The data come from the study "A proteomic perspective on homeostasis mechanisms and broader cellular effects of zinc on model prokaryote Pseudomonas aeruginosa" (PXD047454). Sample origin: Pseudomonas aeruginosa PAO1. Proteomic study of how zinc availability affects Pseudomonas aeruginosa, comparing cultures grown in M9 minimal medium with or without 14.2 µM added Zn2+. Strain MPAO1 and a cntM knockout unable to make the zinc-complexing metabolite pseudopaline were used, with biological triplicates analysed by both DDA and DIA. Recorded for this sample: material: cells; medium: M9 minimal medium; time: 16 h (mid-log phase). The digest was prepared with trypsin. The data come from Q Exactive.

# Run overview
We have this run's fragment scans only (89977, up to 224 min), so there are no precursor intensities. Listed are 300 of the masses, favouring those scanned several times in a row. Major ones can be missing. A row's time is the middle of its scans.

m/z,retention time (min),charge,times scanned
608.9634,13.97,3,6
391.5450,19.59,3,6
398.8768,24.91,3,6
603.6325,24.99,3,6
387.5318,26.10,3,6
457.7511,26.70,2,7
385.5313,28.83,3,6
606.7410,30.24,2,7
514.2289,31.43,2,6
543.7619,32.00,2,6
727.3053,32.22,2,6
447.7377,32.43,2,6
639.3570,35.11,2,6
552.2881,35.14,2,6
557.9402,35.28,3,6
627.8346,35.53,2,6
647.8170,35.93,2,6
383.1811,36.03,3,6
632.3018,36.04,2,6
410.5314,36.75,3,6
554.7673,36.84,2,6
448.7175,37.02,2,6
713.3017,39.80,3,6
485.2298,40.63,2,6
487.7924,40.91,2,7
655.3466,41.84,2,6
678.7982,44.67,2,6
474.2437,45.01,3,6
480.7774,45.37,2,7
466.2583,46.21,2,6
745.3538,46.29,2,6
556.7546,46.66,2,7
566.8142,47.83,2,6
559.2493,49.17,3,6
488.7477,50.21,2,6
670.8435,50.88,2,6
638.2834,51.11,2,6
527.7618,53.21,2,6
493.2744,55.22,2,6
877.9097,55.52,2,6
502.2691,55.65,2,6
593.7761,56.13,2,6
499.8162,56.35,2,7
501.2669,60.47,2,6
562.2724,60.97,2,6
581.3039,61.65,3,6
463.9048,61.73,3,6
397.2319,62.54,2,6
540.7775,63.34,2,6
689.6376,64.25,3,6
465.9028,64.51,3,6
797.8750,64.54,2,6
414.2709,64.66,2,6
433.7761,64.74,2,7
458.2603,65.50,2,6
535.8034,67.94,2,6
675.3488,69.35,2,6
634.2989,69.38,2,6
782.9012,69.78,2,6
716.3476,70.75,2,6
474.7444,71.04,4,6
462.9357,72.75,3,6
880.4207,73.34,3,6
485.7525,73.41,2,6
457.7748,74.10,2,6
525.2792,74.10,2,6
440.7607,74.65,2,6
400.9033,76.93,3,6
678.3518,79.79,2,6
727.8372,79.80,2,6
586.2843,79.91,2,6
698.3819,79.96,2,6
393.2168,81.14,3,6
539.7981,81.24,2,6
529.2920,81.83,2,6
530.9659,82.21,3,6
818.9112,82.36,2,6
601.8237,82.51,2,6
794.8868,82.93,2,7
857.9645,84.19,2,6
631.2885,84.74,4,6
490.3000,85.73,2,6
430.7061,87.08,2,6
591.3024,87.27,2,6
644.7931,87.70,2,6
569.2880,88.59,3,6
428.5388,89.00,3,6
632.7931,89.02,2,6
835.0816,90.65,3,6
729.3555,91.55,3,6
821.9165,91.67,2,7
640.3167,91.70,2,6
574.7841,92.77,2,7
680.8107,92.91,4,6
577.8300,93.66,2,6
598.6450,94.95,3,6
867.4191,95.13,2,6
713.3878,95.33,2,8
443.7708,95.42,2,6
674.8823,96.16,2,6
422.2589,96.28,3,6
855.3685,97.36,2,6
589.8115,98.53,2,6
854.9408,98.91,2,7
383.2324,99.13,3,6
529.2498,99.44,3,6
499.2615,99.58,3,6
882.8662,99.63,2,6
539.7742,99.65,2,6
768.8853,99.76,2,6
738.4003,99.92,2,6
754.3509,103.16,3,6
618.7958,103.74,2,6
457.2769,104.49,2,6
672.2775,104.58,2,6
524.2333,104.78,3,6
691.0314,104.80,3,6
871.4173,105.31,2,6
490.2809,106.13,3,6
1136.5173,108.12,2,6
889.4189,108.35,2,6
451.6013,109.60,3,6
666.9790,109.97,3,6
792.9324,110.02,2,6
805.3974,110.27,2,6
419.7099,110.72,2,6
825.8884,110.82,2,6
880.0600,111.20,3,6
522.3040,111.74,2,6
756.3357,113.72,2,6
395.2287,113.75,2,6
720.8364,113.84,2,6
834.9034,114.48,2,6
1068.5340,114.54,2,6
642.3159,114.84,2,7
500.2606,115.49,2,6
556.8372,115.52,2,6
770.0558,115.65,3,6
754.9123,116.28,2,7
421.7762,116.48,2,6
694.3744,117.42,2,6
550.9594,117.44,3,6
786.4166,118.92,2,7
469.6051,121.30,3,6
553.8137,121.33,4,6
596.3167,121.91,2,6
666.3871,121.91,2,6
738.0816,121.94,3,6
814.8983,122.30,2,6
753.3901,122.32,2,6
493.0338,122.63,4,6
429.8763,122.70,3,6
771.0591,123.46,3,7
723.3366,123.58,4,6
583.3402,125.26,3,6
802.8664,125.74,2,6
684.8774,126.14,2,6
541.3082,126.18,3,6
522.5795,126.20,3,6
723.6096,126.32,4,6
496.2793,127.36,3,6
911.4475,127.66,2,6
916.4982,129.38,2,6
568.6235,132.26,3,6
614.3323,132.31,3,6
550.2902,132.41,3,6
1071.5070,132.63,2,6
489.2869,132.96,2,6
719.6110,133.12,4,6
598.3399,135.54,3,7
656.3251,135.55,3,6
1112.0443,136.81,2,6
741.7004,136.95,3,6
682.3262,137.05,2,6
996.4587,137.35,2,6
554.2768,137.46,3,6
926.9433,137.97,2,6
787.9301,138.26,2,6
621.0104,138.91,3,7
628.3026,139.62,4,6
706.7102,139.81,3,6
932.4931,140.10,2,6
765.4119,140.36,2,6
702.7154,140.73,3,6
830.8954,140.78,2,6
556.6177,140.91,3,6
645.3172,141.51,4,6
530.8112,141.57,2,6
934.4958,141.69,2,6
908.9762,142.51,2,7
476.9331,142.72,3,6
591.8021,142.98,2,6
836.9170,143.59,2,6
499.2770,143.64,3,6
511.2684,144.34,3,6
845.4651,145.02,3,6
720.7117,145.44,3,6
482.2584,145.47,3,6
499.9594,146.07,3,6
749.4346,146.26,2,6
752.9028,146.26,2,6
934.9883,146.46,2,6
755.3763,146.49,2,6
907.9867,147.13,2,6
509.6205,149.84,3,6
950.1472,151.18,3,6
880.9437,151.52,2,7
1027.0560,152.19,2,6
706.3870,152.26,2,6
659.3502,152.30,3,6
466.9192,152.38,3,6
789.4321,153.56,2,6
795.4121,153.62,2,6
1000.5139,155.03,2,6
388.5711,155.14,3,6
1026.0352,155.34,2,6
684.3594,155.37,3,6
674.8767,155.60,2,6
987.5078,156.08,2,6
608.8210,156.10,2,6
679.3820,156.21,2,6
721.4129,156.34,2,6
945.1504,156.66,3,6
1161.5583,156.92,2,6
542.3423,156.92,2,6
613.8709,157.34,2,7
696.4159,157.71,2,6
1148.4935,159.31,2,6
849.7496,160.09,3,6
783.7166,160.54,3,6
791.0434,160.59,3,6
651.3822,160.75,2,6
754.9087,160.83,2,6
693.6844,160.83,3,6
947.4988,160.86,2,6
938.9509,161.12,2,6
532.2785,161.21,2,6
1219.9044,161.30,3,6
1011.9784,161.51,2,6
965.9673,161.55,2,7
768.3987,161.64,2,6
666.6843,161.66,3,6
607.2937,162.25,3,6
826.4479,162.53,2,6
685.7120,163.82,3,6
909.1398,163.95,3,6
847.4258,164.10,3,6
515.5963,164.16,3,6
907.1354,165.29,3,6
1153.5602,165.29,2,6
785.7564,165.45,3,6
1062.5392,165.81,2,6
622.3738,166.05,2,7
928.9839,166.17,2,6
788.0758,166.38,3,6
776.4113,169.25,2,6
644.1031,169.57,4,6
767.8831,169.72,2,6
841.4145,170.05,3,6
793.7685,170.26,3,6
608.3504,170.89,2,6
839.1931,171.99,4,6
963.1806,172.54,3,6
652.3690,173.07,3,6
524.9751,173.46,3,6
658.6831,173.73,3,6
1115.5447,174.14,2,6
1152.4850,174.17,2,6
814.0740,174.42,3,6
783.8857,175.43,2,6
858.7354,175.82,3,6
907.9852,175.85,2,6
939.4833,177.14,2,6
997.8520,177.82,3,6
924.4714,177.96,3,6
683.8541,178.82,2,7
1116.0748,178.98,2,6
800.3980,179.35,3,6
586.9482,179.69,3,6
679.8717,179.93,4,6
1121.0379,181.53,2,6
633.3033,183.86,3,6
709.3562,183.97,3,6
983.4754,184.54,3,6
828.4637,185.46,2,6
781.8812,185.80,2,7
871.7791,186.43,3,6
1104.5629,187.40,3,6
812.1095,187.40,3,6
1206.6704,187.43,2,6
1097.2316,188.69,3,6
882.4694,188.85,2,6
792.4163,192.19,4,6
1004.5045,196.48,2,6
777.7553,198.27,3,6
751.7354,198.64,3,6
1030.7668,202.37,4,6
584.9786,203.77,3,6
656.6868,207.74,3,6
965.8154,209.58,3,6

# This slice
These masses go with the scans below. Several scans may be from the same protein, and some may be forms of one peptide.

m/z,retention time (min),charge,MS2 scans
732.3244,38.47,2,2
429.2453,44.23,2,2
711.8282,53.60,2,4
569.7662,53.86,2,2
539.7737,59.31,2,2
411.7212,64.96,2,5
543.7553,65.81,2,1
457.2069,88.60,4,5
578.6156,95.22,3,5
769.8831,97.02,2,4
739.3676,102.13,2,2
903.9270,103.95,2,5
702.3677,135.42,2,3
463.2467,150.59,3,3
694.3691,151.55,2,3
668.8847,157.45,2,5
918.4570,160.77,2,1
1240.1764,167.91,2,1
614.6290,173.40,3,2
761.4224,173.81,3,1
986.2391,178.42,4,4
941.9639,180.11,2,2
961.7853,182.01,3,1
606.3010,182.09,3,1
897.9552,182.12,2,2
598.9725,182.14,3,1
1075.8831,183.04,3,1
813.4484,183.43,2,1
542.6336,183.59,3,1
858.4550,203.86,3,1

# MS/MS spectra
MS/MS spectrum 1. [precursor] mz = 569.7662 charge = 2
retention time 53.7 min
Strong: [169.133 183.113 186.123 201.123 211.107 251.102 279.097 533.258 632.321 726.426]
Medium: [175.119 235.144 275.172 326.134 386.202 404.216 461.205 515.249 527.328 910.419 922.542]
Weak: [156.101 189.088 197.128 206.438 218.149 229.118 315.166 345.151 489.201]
Top candidate: EVDYVEEGKA
Match confidence: near certain
Peak assignments: y2 = 218.15, y3 = 275.17, y4 = 404.22, y5 = 533.26, y6 = 632.32, y8 = 910.42, b2 = 229.12, y4-H2O = 386.20, y5-H2O = 515.25, b2-H2O = 211.11, b3-H2O = 326.13, b4-H2O = 489.20, a2 = 201.12, int GK = 186.12, int DY-CO = 251.10, int DY = 279.10, int EGK = 315.17

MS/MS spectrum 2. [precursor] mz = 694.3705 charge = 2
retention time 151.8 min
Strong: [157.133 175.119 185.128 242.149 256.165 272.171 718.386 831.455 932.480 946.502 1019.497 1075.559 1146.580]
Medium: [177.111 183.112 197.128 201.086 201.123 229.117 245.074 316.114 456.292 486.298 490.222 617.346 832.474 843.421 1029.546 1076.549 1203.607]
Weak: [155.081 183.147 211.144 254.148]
Top candidate: AGLAEDLTMTLPR
Match confidence: very likely
Peak assignments: y1 = 175.12, y2 = 272.17, y4 = 486.30, y5 = 617.35, y6 = 718.39, y8 = 946.50, y10 = 1146.58, b3 = 242.15, int AED = 316.11

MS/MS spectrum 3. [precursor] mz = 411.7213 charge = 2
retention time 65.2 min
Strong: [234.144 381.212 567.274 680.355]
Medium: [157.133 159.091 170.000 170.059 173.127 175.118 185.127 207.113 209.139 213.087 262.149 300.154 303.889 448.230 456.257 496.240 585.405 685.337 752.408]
Top candidate: AALADFSK
Match confidence: near certain
Peak assignments: y2 = 234.14, y3 = 381.21, y4 = 496.24, y5 = 567.27, y6 = 680.36, int AL-CO = 157.13, int AL = 185.13, int LAD = 300.15

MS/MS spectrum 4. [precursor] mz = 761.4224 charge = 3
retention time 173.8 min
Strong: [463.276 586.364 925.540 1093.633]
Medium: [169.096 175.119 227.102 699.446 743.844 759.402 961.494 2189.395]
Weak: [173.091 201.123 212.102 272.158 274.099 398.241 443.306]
Top candidate: TAVGSFQGSLAGIPAPELGAAVIR
Match confidence: very likely
Peak assignments: y1 = 175.12, y6 = 586.36, y7 = 699.45, y9 = 925.54, y9 2+ = 463.28, y11 = 1093.63, b2 = 173.09, b3 = 272.16, int PA = 169.10, int SL = 201.12, int PE = 227.10

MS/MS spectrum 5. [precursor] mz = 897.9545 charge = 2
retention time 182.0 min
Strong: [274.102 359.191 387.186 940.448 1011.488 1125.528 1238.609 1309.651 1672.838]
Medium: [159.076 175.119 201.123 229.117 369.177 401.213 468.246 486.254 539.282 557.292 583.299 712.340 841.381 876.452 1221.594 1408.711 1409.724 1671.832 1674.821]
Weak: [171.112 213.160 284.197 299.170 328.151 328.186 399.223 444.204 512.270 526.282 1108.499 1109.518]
Top candidate: SADLVALNAVEEGGFFR
Match confidence: near certain
Peak assignments: y1 = 175.12, y5 = 583.30, y6 = 712.34, y7 = 841.38, y8 = 940.45, y9 = 1011.49, y10 = 1125.53, y11 = 1238.61, y12 = 1309.65, y13 = 1408.71, b2 = 159.08, b3 = 274.10, b4 = 387.19, b5 = 486.25, b6 = 557.29, y10-NH3 = 1108.50, y11-NH3 = 1221.59, b4-H2O = 369.18, b5-H2O = 468.25, b6-H2O = 539.28, a4 = 359.19, int VA = 171.11, int DL-CO = 201.12, int LV = 213.16, int DL = 229.12, int LVA = 284.20, int ALN = 299.17, int DLV = 328.19, int ADLV = 399.22, y13 13C = 1409.72

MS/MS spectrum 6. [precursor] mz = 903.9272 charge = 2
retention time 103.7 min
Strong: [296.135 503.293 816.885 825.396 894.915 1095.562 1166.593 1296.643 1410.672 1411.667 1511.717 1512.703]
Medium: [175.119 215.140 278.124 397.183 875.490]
Top candidate: TGHTDEAGYC(+57.02)LVASAVR
Match confidence: very likely
Peak assignments: y1 = 175.12, y5 = 503.29, y10 = 1095.56, y11 = 1166.59, y13 = 1410.67, y14 = 1511.72, b3 = 296.14, b4 = 397.18, b3-H2O = 278.12, precursor-H2O 2+ = 894.92, y13 13C = 1411.67

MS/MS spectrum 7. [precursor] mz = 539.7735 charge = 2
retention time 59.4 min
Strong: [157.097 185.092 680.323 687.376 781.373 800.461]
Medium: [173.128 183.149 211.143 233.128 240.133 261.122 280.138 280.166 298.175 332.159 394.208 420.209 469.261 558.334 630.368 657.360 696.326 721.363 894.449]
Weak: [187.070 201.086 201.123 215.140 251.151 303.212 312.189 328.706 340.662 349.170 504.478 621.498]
Top candidate: SPLTPYASDK
Match confidence: near certain
Peak assignments: y3 = 349.17, y4 = 420.21, y6 = 680.32, y6 2+ = 340.66, y7 = 781.37, y8 = 894.45, b2 = 185.09, b3 = 298.18, y6-NH3 2+ = 332.16, b3-H2O = 280.17, a2 = 157.10, int PL-CO = 183.15, int PL = 211.14, int LT = 215.14, int PY-CO = 233.13, int PY = 261.12, int PLT = 312.19

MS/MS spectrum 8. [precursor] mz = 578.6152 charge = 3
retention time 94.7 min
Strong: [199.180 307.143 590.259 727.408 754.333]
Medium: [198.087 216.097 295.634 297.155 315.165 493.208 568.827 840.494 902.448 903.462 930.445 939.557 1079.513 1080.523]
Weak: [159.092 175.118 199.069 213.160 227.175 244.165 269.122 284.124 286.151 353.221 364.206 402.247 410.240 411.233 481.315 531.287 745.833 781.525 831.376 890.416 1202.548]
Top candidate: no reliable match
A peptide near this m/z would explain some peaks: QSVLPVEVGAR, charge 2, m/z 577.83; its peaks: y1 = 175.12, b2 = 216.10, b3 = 315.17, y4 = 402.25, y5 = 531.29, y7 = 727.41, y8 = 840.49, y9 = 939.56

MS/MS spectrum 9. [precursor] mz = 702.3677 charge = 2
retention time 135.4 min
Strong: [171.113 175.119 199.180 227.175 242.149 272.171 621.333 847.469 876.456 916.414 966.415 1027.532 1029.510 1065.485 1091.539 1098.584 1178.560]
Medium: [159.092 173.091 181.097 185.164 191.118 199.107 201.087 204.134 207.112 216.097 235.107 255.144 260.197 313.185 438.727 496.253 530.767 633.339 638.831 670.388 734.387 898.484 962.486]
Compared with scan 2, the neutral mass is about 15.99 Da heavier. Recurring here: that scan's b3, y1 and y2. Shifted by that mass: scan 2's y5 to 633.34, y6 to 734.39, y8 to 962.49.
Top candidate: AGLAEDLTM(+15.99)TLPR
Match confidence: very likely
Peak assignments: y1 = 175.12, y2 = 272.17, y5 = 633.34, y6 = 734.39, y7 = 847.47, y8 = 962.49, y9 = 1091.54, b3 = 242.15, b4 = 313.19, y2-NH3 = 255.14, y6-CH4SO = 670.39, y10-CH4SO = 1098.58

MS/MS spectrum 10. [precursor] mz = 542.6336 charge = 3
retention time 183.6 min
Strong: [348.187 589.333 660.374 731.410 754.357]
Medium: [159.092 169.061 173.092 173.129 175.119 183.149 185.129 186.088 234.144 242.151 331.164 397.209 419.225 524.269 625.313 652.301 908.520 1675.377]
Top candidate: ANSPLGEILAAGLANSK
Match confidence: very likely
Peak assignments: y2 = 234.14, y3 = 348.19, y4 = 419.23, y6 = 589.33, y7 = 660.37, y8 = 731.41, b2 = 186.09, y3-NH3 = 331.16, b2-NH3 = 169.06, b7-NH3 = 652.30, int LA = 185.13, int AGL = 242.15, int PLGE = 397.21

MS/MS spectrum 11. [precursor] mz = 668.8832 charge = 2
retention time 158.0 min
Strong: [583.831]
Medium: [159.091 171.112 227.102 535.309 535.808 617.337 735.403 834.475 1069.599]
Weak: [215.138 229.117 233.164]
Top candidate: VAPPELLGQVWK
Match confidence: very likely
Peak assignments: y5 = 617.34, y9 = 1069.60, y9 2+ = 535.31, y10 2+ = 583.83, b2 = 171.11, int PE = 227.10, imm W = 159.09, y9 2+ 13C = 535.81

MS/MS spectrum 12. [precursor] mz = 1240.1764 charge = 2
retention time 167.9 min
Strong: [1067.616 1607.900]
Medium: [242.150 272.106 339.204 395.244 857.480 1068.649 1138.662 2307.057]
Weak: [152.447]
Top candidate: LQASMVLEPQLMAPIQQGQVIGK
Match confidence: toss-up
Peak assignments: y8 = 857.48, y10 = 1067.62, y11 = 1138.66, y15 = 1607.90, b2 = 242.15, int PQL = 339.20

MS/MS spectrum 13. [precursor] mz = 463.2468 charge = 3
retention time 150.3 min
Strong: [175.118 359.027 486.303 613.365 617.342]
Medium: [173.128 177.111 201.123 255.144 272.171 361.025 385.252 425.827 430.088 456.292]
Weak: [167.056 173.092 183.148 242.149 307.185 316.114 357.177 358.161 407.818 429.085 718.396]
The same neutral mass as scan 2, in a different charge state, but 2 min earlier. Recurring here: that scan's b3, y1, y2, y4, y5 and y6.
Top candidate: AGLAEDLTMTLPR
Match confidence: near certain
Peak assignments: y1 = 175.12, y2 = 272.17, y3 = 385.25, y4 = 486.30, y5 = 617.34, y6 = 718.40, b3 = 242.15, y2-NH3 = 255.14, int AED = 316.11, int EDL = 358.16

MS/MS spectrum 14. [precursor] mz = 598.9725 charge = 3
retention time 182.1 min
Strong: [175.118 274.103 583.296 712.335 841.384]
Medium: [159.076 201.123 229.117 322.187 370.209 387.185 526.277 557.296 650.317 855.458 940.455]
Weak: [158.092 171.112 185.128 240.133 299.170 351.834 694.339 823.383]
The same neutral mass as scan 5, at another charge and at about the same time. The peaks in common include scan 5's b3, b4, b6, y1, y5, y6, y7 and y8.
Top candidate: SADLVALNAVEEGGFFR
Match confidence: near certain
Peak assignments: y1 = 175.12, y2 = 322.19, y4 = 526.28, y5 = 583.30, y6 = 712.34, y7 = 841.38, y8 = 940.46, b2 = 159.08, b3 = 274.10, b4 = 387.19, b6 = 557.30, b9 = 855.46, y1-NH3 = 158.09, y6-H2O = 694.34, y7-H2O = 823.38, int VA = 171.11, int AL = 185.13, int DL-CO = 201.12, int DL = 229.12, int ALN = 299.17, int ALNA = 370.21

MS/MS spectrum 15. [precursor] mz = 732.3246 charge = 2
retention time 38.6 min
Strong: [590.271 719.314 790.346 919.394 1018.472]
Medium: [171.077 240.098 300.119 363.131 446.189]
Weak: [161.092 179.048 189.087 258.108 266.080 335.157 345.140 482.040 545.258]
Top candidate: TSEQVEAEARPSC(+57.02)
Match confidence: near certain
Peak assignments: y1 = 179.05, y2 = 266.08, y3 = 363.13, y5 = 590.27, y6 = 719.31, y7 = 790.35, y8 = 919.39, y9 = 1018.47, b2 = 189.09, b4 = 446.19, b5 = 545.26, b2-H2O = 171.08, b3-H2O = 300.12, a2 = 161.09, int EQ-H2O = 240.10, int EQ = 258.11, int SEQ = 345.14

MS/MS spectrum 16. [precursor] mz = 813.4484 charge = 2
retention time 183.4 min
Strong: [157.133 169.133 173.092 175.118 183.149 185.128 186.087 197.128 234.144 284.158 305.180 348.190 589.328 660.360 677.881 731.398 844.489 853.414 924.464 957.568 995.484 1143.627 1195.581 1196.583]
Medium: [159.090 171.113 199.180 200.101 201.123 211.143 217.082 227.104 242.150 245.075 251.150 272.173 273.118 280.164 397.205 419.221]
The same neutral mass as scan 10, in a different charge state and at about the same time. Shared peaks include scan 10's b2, y2, y3, y4, y6, y7 and y8.
Top candidate: ANSPLGEILAAGLANSK
Match confidence: near certain
Peak assignments: y2 = 234.14, y3 = 348.19, y4 = 419.22, y6 = 589.33, y7 = 660.36, y8 = 731.40, y9 = 844.49, y10 = 957.57, y12 = 1143.63, b2 = 186.09, b3 = 273.12, int AAG = 200.10, int AGL = 242.15, int PLGE = 397.21

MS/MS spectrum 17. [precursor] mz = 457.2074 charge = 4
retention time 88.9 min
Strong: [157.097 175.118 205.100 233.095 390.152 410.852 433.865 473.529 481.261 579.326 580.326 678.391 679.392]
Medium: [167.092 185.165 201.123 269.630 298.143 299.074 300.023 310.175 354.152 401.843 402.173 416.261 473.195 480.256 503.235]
Top candidate: unidentified

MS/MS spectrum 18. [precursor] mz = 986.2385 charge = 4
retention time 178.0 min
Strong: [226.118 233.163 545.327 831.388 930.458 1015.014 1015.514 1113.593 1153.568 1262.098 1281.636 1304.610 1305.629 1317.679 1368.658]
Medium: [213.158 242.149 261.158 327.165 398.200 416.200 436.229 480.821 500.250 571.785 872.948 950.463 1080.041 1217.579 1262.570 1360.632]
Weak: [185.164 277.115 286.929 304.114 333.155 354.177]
Top candidate: unidentified

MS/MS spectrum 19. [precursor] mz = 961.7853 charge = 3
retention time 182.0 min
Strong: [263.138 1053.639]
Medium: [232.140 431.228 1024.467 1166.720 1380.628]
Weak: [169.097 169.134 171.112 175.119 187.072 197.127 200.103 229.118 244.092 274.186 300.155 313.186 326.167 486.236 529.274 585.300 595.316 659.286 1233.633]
Top candidate: GIEWVGEGDYPTVVGDALGQDETYVGR selected as M+1
Match confidence: very likely
Peak assignments: y1 = 175.12, y2 = 232.14, y5 = 595.32, y9 = 1024.47, y13 = 1380.63, b2 = 171.11, b3 = 300.16, b4 = 486.24, b5 = 585.30, int GEG = 244.09

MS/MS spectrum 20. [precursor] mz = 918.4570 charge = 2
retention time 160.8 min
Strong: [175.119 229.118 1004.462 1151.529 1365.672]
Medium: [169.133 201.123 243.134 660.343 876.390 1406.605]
Top candidate: VELETLFQTDQLEDR
Match confidence: near certain
Peak assignments: y1 = 175.12, y8 = 1004.46, y9 = 1151.53, y11 = 1365.67, b2 = 229.12, a2 = 201.12, int EL = 243.13

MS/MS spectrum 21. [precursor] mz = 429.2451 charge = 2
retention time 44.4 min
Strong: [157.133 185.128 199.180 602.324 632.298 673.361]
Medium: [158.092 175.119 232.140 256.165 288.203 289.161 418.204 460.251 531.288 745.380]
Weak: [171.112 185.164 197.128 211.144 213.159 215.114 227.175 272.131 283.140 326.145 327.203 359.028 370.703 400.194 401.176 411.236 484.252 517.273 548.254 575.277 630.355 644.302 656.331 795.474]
Top candidate: AIAAIEGGR
Match confidence: near certain
Peak assignments: y1 = 175.12, y2 = 232.14, y3 = 289.16, y4 = 418.20, y5 = 531.29, y6 = 602.32, y7 = 673.36, b2 = 185.13, b3 = 256.17, b4 = 327.20, y1-NH3 = 158.09, y2-NH3 = 215.11, y4-H2O = 400.19, y4-NH3 = 401.18, y7-NH3 = 656.33, a2 = 157.13

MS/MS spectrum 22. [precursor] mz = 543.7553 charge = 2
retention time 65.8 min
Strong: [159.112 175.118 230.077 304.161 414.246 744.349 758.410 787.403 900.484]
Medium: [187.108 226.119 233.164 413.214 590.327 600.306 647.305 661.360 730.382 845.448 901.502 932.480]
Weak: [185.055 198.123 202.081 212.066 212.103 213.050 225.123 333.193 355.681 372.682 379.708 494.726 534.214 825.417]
Top candidate: DNLPLDDER
Match confidence: near certain
Peak assignments: y1 = 175.12, y2 = 304.16, y4 = 534.21, y5 = 647.31, y6 = 744.35, y6 2+ = 372.68, b2 = 230.08, b2-H2O = 212.07, b2-NH3 = 213.05, a2 = 202.08

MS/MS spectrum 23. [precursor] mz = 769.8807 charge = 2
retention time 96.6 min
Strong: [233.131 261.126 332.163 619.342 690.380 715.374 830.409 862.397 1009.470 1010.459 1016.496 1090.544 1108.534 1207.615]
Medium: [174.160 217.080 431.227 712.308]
Top candidate: M(+15.99)IAVVFGTNSEQAR
Match confidence: very likely
Peak assignments: y8 = 862.40, y9 = 1009.47, y10 = 1108.53, b2 = 261.13, b3 = 332.16, b4 = 431.23, a2 = 233.13, int SE = 217.08

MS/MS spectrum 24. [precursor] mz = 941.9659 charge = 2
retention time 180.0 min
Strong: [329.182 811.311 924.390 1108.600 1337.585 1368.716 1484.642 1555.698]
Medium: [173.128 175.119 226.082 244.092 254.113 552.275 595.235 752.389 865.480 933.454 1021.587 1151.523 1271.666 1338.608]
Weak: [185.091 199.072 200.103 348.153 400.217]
Top candidate: QDPSSPYSGVISIFTER
Match confidence: near certain
Peak assignments: y1 = 175.12, y4 = 552.28, y6 = 752.39, y7 = 865.48, y10 = 1108.60, y11 = 1271.67, y12 = 1368.72, b2 = 244.09, b2-H2O = 226.08, b6-NH3 = 595.24, precursor-NH3 2+ = 933.45, int PS = 185.09, int SPY = 348.15
Probable co-eluting peptide: SIQAFGEQVISEMC(+57.02)ER, charge 2, m/z 942.43; its peaks: b3 = 329.18, b4 = 400.22, y6 = 811.31, y7 = 924.39, y9 = 1151.52, y11 = 1337.59, y12 = 1484.64, y13 = 1555.70

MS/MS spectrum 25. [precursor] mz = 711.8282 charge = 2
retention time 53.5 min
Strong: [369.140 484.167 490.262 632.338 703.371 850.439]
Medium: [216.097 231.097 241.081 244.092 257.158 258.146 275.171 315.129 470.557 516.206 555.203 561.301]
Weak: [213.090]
Top candidate: EEQDAFAAASQQK
Match confidence: near certain
Peak assignments: y2 = 275.17, y4 = 490.26, y5 = 561.30, y6 = 632.34, y7 = 703.37, y8 = 850.44, y2-NH3 = 258.15, b2-H2O = 241.08, b3-H2O = 369.14, b4-H2O = 484.17, b5-H2O = 555.20, a2 = 231.10, int SQ = 216.10, int QD = 244.09, int QDA = 315.13

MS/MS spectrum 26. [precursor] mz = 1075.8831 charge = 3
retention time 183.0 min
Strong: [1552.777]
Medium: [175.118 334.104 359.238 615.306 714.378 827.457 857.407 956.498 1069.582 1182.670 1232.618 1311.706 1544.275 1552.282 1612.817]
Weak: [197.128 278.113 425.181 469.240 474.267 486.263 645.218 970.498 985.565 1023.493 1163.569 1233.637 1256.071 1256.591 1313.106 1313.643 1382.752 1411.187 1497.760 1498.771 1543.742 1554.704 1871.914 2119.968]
Top candidate: not identified

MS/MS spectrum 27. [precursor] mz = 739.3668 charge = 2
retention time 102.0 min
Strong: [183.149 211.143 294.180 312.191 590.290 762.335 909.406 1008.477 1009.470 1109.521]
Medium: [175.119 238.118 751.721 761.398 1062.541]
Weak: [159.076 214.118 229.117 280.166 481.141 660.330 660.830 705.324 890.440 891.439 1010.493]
Top candidate: GTPITVFGDGEQTR
Match confidence: near certain
Peak assignments: y1 = 175.12, y5 = 590.29, y6 = 705.32, y7 = 762.34, y8 = 909.41, y9 = 1008.48, y10 = 1109.52, y12 2+ = 660.33, b2 = 159.08, b3-H2O = 238.12, int PI-CO = 183.15, int PI = 211.14, int TPI-H2O = 294.18, int TPI = 312.19, y12 2+ 13C = 660.83

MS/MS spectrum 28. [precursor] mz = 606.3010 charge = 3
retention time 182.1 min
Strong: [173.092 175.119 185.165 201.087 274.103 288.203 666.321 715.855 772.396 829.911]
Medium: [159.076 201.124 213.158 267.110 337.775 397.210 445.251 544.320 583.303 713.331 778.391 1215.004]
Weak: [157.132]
Top candidate: SADLVALNAVEEGGFFR plus a sodium ion in place of a proton (+21.982 Da), site not determined
Match confidence: toss-up
Peak assignments: y1 = 175.12, y5 = 583.30, y12 2+ = 666.32, y13 2+ = 715.86, y14 2+ = 772.40, y15 2+ = 829.91, b2 = 159.08, b3 = 274.10, int LV-CO = 185.17, int LV = 213.16

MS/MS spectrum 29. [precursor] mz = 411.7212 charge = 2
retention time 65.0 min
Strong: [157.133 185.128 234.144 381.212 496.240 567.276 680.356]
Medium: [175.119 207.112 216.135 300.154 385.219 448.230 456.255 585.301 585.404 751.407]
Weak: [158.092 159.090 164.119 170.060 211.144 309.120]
The same precursor as scan 3 and at about the same time. The peaks in common include that scan's y2, y3, y4, y5 and y6.
Top candidate: AALADFSK
Match confidence: near certain
Peak assignments: y2 = 234.14, y3 = 381.21, y4 = 496.24, y5 = 567.28, y6 = 680.36, y2-H2O = 216.14, int AL-CO = 157.13, int AL = 185.13, int LAD = 300.15

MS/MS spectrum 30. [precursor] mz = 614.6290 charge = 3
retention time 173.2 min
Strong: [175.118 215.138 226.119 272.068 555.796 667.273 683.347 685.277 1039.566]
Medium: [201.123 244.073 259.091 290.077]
Top candidate: EC(+57.02)IEEAASGVIHELER
Match confidence: very likely
Peak assignments: y1 = 175.12, y5 = 683.35, y9 = 1039.57, y10 2+ = 555.80, b2 = 290.08, b2-H2O = 272.07, int EE = 259.09

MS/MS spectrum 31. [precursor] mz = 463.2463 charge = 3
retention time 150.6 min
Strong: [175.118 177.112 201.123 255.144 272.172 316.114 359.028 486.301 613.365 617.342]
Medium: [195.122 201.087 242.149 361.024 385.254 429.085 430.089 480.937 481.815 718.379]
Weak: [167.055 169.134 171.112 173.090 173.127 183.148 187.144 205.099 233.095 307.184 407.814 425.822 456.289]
Same precursor as scan 13 and at about the same time. Recurring here: scan 13's b3, y1, y2, y3, y4 and y5.
Top candidate: AGLAEDLTMTLPR
Match confidence: near certain
Peak assignments: y1 = 175.12, y2 = 272.17, y3 = 385.25, y4 = 486.30, y5 = 617.34, b3 = 242.15, y2-NH3 = 255.14, int GL = 171.11, int AE-CO = 173.09, int AE = 201.09, int TM-CO = 205.10, int TM = 233.10, int AED = 316.11

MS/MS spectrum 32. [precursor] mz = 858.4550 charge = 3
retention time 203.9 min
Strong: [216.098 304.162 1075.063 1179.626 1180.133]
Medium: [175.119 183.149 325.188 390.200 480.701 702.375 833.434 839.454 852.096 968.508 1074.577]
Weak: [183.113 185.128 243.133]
Top candidate: SQPLNVAVVGATGSVGEALVGLLDER + a sodium ion in place of a proton (+21.982 Da) (site open)
Match confidence: toss-up
Peak assignments: y1 = 175.12, y2 = 304.16, y6 = 702.38, y17 2+ = 833.43, y22 2+ = 1074.58, y24 2+ = 1179.63, b2 = 216.10, int AL = 185.13, int PLN = 325.19, y24 2+ 13C = 1180.13

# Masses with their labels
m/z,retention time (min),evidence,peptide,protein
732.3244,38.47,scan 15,TSEQVEAEARPSC(+57.02),uppS
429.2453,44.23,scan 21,AIAAIEGGR,atoB
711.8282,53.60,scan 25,EEQDAFAAASQQK,atoB
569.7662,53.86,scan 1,EVDYVEEGKA,Probable tolQ-type transport protein (Q9HZM1)
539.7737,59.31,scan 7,SPLTPYASDK,Probable epimerase (Q9HWW0)
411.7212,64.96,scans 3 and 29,AALADFSK,uppS
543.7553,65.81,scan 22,DNLPLDDER,Probable epimerase (Q9HWW0)
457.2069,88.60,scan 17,not assigned,-
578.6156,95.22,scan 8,not assigned,-
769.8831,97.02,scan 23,M(+15.99)IAVVFGTNSEQAR,dacC
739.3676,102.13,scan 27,GTPITVFGDGEQTR,Probable epimerase (Q9HWW0)
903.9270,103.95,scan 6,TGHTDEAGYC(+57.02)LVASAVR,dacC
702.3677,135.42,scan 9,AGLAEDLTM(+15.99)TLPR,dacC
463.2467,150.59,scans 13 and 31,AGLAEDLTMTLPR,dacC
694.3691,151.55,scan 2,AGLAEDLTMTLPR,dacC
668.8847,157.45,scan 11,VAPPELLGQVWK,Probable tolQ-type transport protein (Q9HZM1)
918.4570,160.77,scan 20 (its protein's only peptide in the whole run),VELETLFQTDQLEDR,kefB (rests on one peptide)
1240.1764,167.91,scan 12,LQASMVLEPQLMAPIQQGQVIGK (uncertain),"dacC, if the peptide is right"
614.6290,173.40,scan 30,EC(+57.02)IEEAASGVIHELER,Probable tolQ-type transport protein (Q9HZM1)
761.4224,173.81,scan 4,TAVGSFQGSLAGIPAPELGAAVIR,atoB
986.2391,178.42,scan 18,not assigned,-
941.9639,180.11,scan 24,QDPSSPYSGVISIFTER,Probable epimerase (Q9HWW0)
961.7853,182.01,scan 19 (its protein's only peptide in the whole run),GIEWVGEGDYPTVVGDALGQDETYVGR selected as M+1,usg (rests on one peptide)
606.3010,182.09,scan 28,SADLVALNAVEEGGFFR with a sodium ion in place of a proton (+21.982 Da) (unlocalised) (only a guess),"dacC, if the peptide is right"
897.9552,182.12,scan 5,SADLVALNAVEEGGFFR,dacC
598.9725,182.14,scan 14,SADLVALNAVEEGGFFR,dacC
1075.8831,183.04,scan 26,not assigned,-
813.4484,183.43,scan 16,ANSPLGEILAAGLANSK,Probable tolQ-type transport protein (Q9HZM1)
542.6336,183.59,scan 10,ANSPLGEILAAGLANSK,Probable tolQ-type transport protein (Q9HZM1)
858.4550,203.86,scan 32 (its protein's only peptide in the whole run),SQPLNVAVVGATGSVGEALVGLLDER with a sodium ion in place of a proton (+21.982 Da) (unlocalised) (only a guess),"usg, if the peptide is right (rests on one peptide)"

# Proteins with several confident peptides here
- Scans 1, 10, 11, 16 and 30: 4 peptides of Probable tolQ-type transport protein (PA2983, Q9HZM1). These scans cover residues 38-49, 66-82, 90-105 and 202-211 of its 211 residues.
- Scans 2, 5, 6, 9, 13, 14, 23 and 31: 4 peptides of serine-type D-Ala-D-Ala carboxypeptidase (dacC, G3XD74). These scans cover residues 227-243, 248-261, 303-315 and 355-371 of its 386 residues. Scans 12 and 28 may belong here too.
- Scans 3, 15 and 29: 2 peptides of Ditrans,polycis-undecaprenyl-diphosphate synthase ((2E,6E)-farnesyl-diphosphate specific) (uppS, Q9HXY2). These scans cover residues 224-231 and 239-251 of its 251 residues.
- Scans 4, 21 and 25: 3 peptides of Acetyl-CoA acetyltransferase (atoB, Q9I2A8). These scans cover residues 12-35 and 173-194 of its 393 residues.
- Scans 7, 22, 24 and 27: 4 peptides of Probable epimerase (PA4068, Q9HWW0). These scans cover residues 42-50, 141-150, 181-197 and 201-214 of its 309 residues.